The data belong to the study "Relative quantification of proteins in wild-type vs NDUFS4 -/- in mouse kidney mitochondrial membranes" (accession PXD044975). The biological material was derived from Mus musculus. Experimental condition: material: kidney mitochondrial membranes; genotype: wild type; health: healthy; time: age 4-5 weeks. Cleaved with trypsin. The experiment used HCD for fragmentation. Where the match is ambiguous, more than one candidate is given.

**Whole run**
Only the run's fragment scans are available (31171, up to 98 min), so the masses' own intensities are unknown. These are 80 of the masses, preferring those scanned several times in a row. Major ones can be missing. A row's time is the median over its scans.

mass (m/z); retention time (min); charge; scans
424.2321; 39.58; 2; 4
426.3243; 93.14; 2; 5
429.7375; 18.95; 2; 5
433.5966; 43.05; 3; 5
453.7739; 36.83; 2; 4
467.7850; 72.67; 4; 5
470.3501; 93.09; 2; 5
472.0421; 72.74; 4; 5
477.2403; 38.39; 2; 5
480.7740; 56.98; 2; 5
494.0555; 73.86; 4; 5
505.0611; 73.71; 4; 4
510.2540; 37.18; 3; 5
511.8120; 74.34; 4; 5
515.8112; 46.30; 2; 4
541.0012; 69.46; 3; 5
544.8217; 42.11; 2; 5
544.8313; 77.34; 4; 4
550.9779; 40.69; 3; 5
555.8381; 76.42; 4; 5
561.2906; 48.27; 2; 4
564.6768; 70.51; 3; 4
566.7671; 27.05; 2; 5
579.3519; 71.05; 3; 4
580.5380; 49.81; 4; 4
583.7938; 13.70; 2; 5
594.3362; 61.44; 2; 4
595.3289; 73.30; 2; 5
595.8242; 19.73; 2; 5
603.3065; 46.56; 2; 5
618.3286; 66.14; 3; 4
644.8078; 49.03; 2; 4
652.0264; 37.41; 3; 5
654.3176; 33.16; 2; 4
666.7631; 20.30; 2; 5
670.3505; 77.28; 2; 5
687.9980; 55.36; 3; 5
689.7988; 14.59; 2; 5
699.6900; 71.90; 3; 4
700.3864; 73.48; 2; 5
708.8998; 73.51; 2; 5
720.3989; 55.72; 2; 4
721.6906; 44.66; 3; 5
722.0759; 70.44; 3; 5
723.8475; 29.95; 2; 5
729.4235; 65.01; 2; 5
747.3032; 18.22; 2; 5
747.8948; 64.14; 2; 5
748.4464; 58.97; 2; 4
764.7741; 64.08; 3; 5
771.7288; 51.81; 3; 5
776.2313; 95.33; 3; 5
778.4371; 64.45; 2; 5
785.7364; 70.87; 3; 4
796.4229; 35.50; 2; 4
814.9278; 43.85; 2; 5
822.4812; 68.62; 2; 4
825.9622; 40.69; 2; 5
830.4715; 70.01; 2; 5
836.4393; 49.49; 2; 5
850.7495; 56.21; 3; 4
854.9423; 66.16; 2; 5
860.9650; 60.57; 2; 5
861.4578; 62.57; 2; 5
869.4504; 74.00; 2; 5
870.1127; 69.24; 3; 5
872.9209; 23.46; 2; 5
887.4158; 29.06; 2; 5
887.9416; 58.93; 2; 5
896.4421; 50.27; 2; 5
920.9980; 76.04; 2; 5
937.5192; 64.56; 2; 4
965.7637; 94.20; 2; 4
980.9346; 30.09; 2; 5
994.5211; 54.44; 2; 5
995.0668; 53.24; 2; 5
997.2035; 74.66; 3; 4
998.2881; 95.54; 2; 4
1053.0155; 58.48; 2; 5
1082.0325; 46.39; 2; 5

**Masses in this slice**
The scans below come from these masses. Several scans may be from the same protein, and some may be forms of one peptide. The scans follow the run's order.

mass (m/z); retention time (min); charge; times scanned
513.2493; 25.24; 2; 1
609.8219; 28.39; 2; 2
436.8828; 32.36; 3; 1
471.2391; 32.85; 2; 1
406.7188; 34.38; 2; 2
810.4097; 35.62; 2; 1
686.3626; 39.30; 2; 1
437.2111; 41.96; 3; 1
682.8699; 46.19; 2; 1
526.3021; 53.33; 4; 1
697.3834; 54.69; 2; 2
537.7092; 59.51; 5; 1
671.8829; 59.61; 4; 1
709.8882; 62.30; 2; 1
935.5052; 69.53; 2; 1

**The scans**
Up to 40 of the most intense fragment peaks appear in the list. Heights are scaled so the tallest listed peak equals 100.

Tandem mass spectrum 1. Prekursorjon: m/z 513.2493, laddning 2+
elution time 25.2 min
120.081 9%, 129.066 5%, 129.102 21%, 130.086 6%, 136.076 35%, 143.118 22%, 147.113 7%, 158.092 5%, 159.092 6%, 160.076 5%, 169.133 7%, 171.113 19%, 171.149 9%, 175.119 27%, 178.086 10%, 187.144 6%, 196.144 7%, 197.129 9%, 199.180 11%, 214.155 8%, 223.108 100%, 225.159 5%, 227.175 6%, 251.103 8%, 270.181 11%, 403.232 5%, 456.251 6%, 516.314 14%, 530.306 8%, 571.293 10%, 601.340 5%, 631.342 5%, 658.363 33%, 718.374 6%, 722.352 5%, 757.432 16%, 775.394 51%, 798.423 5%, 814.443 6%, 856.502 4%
Annotation:
175.119,y1+
403.232,y3+
516.314,y4+
631.342,y5+
718.374,y6+
775.394,y7+
251.103,b2+
158.092,y1-NH3+
223.108,a2+
136.076,immonium Y
What it could be:
- SYGSDLVER, 0.99
Source protein: Long-chain-fatty-acid--CoA ligase 1 (Acsl1, P41216)

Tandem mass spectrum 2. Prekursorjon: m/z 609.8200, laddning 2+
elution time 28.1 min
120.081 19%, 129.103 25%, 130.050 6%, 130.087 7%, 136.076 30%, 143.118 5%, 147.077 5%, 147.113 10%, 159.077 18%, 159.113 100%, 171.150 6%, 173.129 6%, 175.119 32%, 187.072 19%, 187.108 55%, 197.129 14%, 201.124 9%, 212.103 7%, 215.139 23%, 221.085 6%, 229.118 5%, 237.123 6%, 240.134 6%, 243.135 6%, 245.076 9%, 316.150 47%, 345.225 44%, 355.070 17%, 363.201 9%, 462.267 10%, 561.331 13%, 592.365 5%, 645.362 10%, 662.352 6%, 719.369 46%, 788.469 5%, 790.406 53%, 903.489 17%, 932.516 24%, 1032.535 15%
Annotation:
175.119,y1+
345.225,y3+
662.352,y6+
719.369,y7+
790.406,y8+
903.489,y9+
1032.535,y10+
187.108,b2+
316.150,b3+
159.113,a2+
159.077,int GT
201.124,int VE-CO
215.139,int EI-CO
229.118,int VE
243.135,int EI
What it could be:
- SVEIAGTTDGIR, 0.99
Source protein: Long-chain-fatty-acid--CoA ligase 1 (Acsl1, P41216)

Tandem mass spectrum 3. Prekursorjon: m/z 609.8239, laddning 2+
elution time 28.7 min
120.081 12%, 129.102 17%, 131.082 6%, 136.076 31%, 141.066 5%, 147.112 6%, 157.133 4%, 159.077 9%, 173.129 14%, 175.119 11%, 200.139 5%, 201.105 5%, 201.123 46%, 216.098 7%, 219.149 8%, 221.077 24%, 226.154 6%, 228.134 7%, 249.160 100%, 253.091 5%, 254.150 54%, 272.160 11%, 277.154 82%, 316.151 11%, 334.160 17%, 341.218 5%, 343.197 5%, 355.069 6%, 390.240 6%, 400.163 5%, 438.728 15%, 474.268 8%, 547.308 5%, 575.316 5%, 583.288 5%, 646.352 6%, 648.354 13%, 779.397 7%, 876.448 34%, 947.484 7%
Annotation:
147.112,y1+
547.308,y5+
648.354,y6+
779.397,y7+
876.448,y8+
438.728,y8++
947.484,y9+
159.077,b2+
272.160,b3+
343.197,b4+
129.102,y1-H2O+
141.066,b2-H2O+
254.150,b3-H2O+
131.082,a2+
What it could be:
- GTIAPMTGTIEK, 0.99
Source protein: Methylcrotonoyl-CoA carboxylase subunit alpha, mitochondrial (Mccc1, Q99MR8)

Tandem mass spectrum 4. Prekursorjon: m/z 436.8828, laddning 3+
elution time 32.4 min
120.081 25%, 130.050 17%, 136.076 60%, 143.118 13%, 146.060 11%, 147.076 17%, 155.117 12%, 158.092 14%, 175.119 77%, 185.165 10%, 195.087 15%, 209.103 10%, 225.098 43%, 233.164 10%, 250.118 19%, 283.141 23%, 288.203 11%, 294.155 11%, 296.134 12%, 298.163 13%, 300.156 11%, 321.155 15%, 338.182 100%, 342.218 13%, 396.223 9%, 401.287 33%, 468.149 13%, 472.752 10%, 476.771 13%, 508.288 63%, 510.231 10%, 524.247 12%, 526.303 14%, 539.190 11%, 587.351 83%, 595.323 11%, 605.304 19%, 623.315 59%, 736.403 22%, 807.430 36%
Annotation:
175.119,y1+
338.182,y2+
508.288,y4+
623.315,y5+
736.403,y6+
807.430,y7+
472.752,y8++
158.092,y1-NH3+
321.155,y2-NH3+
605.304,y5-H2O+
250.118,a2+
209.103,int HA
225.098,int SH
296.134,int SHA
300.156,int ALD
136.076,immonium Y
What it could be:
- NYSHALDGLYR, 0.99
Source protein: Mitochondrial dicarboxylate carrier (Slc25a10, Q9QZD8)

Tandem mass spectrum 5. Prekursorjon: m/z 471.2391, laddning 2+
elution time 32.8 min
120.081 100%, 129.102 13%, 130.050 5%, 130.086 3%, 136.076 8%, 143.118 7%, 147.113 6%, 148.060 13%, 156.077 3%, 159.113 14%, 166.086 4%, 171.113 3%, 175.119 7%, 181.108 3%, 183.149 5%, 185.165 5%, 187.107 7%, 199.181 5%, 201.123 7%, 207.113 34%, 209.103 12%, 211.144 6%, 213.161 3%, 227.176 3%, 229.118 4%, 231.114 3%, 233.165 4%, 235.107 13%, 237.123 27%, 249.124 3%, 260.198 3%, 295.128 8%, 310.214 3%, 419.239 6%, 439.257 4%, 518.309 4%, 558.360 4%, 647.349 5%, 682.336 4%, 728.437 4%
Annotation:
148.060,y1+
295.128,y2+
209.103,b2+
419.239,b4+
518.309,b5+
647.349,b6+
130.050,y1-H2O+
181.108,a2+
183.149,int PL-CO
185.165,int LV-CO
201.123,int VE-CO
211.144,int PL
213.161,int LV
229.118,int VE
310.214,int PLV
439.257,int PLVE
120.081,immonium F
What it could be:
- HAPLVEFE, 0.99
Source protein: Methylcrotonoyl-CoA carboxylase subunit alpha, mitochondrial (Mccc1, Q99MR8)

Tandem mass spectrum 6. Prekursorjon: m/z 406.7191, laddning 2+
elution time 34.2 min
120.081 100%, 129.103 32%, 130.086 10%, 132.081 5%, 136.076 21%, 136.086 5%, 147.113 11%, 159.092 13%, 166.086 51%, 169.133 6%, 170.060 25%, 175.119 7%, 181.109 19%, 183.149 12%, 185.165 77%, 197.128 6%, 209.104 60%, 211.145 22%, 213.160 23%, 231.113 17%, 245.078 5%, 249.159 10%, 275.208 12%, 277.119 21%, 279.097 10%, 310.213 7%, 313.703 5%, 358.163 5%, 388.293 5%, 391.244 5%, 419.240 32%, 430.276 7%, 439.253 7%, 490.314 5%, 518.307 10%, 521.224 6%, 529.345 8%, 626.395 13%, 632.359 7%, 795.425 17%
Compared with scan 5, the neutral mass is about 129.04 Da lighter. The peaks in common include scan 5's b2+, b4+ and b5+. Moved by the same mass: that scan's y2+ to 166.086 (y1+ here).
Annotation:
166.086,y1+
209.104,b2+
419.240,b4+
518.307,b5+
277.119,y2-H2O+
181.109,a2+
391.244,a4+
490.314,a5+
183.149,int PL-CO
185.165,int LV-CO
211.145,int PL
213.160,int LV
310.213,int PLV
439.253,int PLVE
120.081,immonium F
What it could be:
- HAPLVEF, 0.95
Source protein: Methylcrotonoyl-CoA carboxylase subunit alpha, mitochondrial (Mccc1, Q99MR8)

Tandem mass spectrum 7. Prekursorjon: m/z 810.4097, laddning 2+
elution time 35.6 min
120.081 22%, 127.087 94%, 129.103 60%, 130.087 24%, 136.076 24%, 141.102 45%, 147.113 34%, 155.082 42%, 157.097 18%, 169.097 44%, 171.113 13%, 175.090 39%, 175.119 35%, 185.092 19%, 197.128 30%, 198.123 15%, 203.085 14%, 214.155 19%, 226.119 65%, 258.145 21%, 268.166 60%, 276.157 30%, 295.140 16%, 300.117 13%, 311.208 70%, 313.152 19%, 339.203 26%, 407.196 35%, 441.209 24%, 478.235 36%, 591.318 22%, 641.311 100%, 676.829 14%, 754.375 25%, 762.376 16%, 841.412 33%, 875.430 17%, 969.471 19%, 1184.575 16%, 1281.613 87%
Annotation:
147.113,y1+
276.157,y2+
407.196,y3+
478.235,y4+
591.318,y5+
754.375,y6+
841.412,y7+
969.471,y8+
1281.613,y11+
641.311,y11++
676.829,y12++
171.113,b2+
268.166,b3+
339.203,b4+
129.103,y1-H2O+
130.087,y1-NH3+
258.145,y2-H2O+
762.376,b8-NH3+
311.208,a4+
127.087,int GP-CO
141.102,int PA-CO
155.082,int GP
157.097,int PS-CO
169.097,int PA
175.090,int AM-CO
185.092,int PS
203.085,int AM
226.119,int GPA
295.140,int PSQ-H2O
313.152,int PSQ
441.209,int PSQQ
136.076,immonium Y
What it could be:
- IGPAPSQQSYLAMEK, 0.99
Source protein: Methylcrotonoyl-CoA carboxylase subunit alpha, mitochondrial (Mccc1, Q99MR8)

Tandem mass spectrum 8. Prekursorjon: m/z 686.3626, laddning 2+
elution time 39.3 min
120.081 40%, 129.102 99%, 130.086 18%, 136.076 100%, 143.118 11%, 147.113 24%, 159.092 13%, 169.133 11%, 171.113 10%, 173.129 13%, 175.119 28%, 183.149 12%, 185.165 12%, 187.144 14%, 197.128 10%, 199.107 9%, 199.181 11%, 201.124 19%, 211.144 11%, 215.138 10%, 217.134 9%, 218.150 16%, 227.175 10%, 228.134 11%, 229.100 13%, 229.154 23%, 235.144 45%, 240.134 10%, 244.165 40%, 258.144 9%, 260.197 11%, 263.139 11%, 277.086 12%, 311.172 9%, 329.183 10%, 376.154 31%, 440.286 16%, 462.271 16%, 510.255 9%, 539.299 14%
Annotation:
147.113,y1+
244.165,y2+
440.286,y4+
277.086,b2+
129.102,y1-H2O+
130.086,y1-NH3+
What it could be:
- M[+15.9949]EGSIEVGIPVPK, 0.55
- another sequence or form, 0.45
Source protein: Methylcrotonoyl-CoA carboxylase subunit alpha, mitochondrial (Mccc1, Q99MR8), if the peptide is right

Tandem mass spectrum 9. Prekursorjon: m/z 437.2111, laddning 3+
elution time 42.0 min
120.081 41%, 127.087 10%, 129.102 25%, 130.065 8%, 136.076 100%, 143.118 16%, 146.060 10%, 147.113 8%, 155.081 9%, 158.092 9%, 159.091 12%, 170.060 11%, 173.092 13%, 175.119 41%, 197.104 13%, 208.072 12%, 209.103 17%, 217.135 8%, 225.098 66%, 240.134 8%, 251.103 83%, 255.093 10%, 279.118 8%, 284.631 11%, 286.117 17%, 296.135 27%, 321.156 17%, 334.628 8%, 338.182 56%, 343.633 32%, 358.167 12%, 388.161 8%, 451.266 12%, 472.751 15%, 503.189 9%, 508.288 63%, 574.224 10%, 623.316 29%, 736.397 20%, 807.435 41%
Relative to scan 4, this peptide measures about 0.98 Da heavier. The peaks in common include that scan's y1+, y2+, y4+, y5+, y6+, y7+ and y8++.
Annotation:
175.119,y1+
338.182,y2+
451.266,y3+
508.288,y4+
623.316,y5+
736.397,y6+
807.435,y7+
472.751,y8++
503.189,b4+
574.224,b5+
158.092,y1-NH3+
321.156,y2-NH3+
251.103,a2+
197.104,int SH-CO
209.103,int HA
225.098,int SH
296.135,int SHA
388.161,int YSH
136.076,immonium Y
What it could be:
- N[+0.9840]YSHALDGLYR, 0.95
Source protein: Mitochondrial dicarboxylate carrier (Slc25a10, Q9QZD8)

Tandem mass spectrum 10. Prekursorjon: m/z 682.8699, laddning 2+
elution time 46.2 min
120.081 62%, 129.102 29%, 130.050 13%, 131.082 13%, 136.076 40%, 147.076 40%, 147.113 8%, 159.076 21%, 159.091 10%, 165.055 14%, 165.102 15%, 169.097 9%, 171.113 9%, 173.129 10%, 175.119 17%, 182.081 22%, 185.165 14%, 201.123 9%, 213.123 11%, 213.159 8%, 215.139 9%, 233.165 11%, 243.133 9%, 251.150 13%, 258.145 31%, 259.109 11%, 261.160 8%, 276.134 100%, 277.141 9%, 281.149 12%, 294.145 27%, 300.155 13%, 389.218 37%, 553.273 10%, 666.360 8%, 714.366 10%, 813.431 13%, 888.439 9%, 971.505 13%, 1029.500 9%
Annotation:
182.081,y1+
281.149,y2+
159.076,b2+
258.145,b3+
971.505,b9+
131.082,a2+
136.076,immonium Y
What it could be:
- SAVLEDDKLLVY, 0.75
- another sequence or form, 0.25
Source protein: Long-chain-fatty-acid--CoA ligase 1 (Acsl1, P41216), if the peptide is right

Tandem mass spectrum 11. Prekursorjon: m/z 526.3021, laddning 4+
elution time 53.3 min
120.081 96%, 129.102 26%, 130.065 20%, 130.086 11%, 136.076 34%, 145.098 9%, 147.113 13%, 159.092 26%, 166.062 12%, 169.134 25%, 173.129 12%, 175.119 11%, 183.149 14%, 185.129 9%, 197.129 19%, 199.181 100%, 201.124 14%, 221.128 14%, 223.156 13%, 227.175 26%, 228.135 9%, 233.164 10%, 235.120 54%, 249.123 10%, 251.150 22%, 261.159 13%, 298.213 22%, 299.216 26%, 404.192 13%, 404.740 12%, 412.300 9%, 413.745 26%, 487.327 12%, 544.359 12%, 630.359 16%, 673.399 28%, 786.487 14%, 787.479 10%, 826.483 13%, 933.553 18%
Annotation:
147.113,y1+
544.359,y4+
673.399,y5+
786.487,y6+
933.553,y7+
227.175,b2+
129.102,y1-H2O+
130.086,y1-NH3+
199.181,a2+
120.081,immonium F
What it could be:
- LIPHTVLTFM[+15.9949]FLEQLRK, 0.90
Source protein: Mitochondrial dicarboxylate carrier (Slc25a10, Q9QZD8)

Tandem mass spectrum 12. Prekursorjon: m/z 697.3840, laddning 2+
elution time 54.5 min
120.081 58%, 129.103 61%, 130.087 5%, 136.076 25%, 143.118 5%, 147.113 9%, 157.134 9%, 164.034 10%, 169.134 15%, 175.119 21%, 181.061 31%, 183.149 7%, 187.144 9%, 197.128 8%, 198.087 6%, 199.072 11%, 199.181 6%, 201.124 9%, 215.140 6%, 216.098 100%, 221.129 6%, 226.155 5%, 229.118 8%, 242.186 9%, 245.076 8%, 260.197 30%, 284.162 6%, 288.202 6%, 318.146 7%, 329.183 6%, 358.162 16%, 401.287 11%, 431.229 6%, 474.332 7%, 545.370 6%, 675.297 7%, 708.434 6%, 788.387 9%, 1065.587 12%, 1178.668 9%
Annotation:
260.197,y2+
474.332,y4+
545.370,y5+
708.434,y6+
1065.587,y9+
1178.668,y10+
216.098,b2+
329.183,b3+
242.186,y2-H2O+
198.087,b2-H2O+
199.072,b2-NH3+
358.162,int IDE
136.076,immonium Y
What it could be:
- SQIDELYATIKI, 0.99
Source protein: Long-chain-fatty-acid--CoA ligase 1 (Acsl1, P41216)

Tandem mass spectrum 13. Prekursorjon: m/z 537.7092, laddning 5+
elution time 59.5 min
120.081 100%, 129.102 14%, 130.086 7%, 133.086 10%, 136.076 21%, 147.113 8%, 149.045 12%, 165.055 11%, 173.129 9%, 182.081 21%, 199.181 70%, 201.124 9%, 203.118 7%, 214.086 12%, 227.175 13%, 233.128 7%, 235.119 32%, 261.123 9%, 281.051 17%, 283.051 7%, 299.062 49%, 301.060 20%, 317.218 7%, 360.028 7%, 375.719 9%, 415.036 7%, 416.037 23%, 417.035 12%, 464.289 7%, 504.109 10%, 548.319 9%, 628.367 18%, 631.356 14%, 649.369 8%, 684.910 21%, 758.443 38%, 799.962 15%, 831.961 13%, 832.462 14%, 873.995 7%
Annotation:
147.113,y1+
317.218,y3+
464.289,y4+
628.367,y10++
684.910,y11++
758.443,y12++
831.961,y13++
227.175,b2+
129.102,y1-H2O+
130.086,y1-NH3+
799.962,y13-CH4SO++
199.181,a2+
173.129,int TV-CO
201.124,int TV
235.119,int PH
548.319,int PHTVL
649.369,int PHTVLT
120.081,immonium F
832.462,y13++ isotope
What it could be:
- LIPHTVLTFM[+15.9949]FLEQLRKHFGIK, 0.90
Source protein: Mitochondrial dicarboxylate carrier (Slc25a10, Q9QZD8)

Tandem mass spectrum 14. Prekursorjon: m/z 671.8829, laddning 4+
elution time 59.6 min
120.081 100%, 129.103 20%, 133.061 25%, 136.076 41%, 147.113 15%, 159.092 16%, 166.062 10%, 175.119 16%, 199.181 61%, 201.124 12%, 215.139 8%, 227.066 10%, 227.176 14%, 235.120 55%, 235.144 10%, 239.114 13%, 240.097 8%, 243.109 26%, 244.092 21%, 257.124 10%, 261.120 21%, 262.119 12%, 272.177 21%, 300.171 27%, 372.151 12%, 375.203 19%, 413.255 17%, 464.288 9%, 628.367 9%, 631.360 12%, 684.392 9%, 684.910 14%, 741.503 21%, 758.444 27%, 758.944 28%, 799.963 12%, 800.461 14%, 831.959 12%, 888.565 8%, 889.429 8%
The same neutral mass as scan 13, in a different charge state and at about the same time. The peaks in common include scan 13's b2+, y1+, y4+, y10++, y11++, y12++ and y13++.
Annotation:
147.113,y1+
464.288,y4+
628.367,y10++
684.910,y11++
758.444,y12++
831.959,y13++
227.176,b2+
129.103,y1-H2O+
799.963,y13-CH4SO++
199.181,a2+
120.081,immonium F
758.944,y12++ isotope
800.461,y13-CH4SO++ isotope
What it could be:
- LIPHTVLTFM[+15.9949]FLEQLRKHFGIK, 0.90
Source protein: Mitochondrial dicarboxylate carrier (Slc25a10, Q9QZD8)

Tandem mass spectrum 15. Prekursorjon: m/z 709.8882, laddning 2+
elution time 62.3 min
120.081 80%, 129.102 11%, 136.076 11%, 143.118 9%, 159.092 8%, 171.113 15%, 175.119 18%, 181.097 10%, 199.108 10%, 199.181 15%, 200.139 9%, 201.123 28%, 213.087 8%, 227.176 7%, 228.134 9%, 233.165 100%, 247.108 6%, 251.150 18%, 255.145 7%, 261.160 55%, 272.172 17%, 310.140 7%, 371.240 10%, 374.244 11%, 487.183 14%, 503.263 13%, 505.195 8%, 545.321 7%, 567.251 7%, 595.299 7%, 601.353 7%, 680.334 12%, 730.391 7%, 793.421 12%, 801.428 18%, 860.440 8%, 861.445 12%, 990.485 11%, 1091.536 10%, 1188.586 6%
Annotation:
503.263,y4+
261.160,b2+
374.244,b3+
233.165,a2+
199.181,int IL-CO
201.123,int TV
227.176,int IL
251.150,int HL
120.081,immonium F
What it could be:
- FILLDNTVHLFS, 0.55
- another sequence or form, 0.45
Source protein: Methylcrotonoyl-CoA carboxylase subunit alpha, mitochondrial (Mccc1, Q99MR8), if the peptide is right

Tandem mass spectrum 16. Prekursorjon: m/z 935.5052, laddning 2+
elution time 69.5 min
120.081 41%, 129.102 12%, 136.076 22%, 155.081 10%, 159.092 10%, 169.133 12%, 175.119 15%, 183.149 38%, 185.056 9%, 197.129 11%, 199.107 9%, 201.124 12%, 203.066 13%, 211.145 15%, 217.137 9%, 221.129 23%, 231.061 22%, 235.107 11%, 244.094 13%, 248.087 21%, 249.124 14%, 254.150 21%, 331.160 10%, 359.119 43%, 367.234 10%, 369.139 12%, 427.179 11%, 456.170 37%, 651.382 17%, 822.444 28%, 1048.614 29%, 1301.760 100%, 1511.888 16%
Annotation:
175.119,y1+
822.444,y8+
1048.614,y10+
1301.760,y13+
651.382,y13++
1511.888,y15+
231.061,b2+
359.119,b3+
456.170,b4+
203.066,a2+
155.081,int PG
183.149,int PL-CO
201.124,int LS
211.145,int PL
244.094,int DQ
254.150,int PGV
367.234,int LPGV
120.081,immonium F
What it could be:
- DDQPLPGVLLSLSGGVFR, 0.90
Source protein: BOS complex subunit NOMO1 (Nomo1, Q6GQT9)

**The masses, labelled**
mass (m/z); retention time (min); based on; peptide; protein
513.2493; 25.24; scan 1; SYGSDLVER; Acsl1
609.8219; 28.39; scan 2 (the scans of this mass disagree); SVEIAGTTDGIR; Acsl1
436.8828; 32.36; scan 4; NYSHALDGLYR; Slc25a10
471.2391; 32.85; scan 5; HAPLVEFE; Mccc1
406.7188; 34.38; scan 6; HAPLVEF; Mccc1
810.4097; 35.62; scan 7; IGPAPSQQSYLAMEK; Mccc1
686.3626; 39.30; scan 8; M[+15.9949]EGSIEVGIPVPK (uncertain); Mccc1, if the peptide is right
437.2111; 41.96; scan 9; N[+0.9840]YSHALDGLYR; Slc25a10
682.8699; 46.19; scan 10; SAVLEDDKLLVY (uncertain); Acsl1, if the peptide is right
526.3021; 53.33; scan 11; LIPHTVLTFM[+15.9949]FLEQLRK; Slc25a10
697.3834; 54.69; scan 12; SQIDELYATIKI; Acsl1
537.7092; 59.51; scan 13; LIPHTVLTFM[+15.9949]FLEQLRKHFGIK; Slc25a10
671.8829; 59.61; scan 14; LIPHTVLTFM[+15.9949]FLEQLRKHFGIK; Slc25a10
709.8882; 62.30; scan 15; FILLDNTVHLFS (uncertain); Mccc1, if the peptide is right
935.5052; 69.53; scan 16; DDQPLPGVLLSLSGGVFR; Nomo1

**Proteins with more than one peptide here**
- Scans 1, 2 and 12: 3 peptides of Long-chain-fatty-acid--CoA ligase 1 (Acsl1, P41216). These scans cover residues 61-72, 230-238 and 688-699 of its 699 residues. Scan 10 may belong here too.
- Scans 3, 5, 6 and 7: 4 peptides of Methylcrotonoyl-CoA carboxylase subunit alpha, mitochondrial (Mccc1, Q99MR8). These scans cover residues 94-108, 644-655 and 704-711 of its 717 residues. Scans 8 and 15 may belong here too.
- Scans 4, 9, 11, 13 and 14: 3 peptides of Mitochondrial dicarboxylate carrier (Slc25a10, Q9QZD8). These scans cover residues 139-149 and 262-283 of its 287 residues.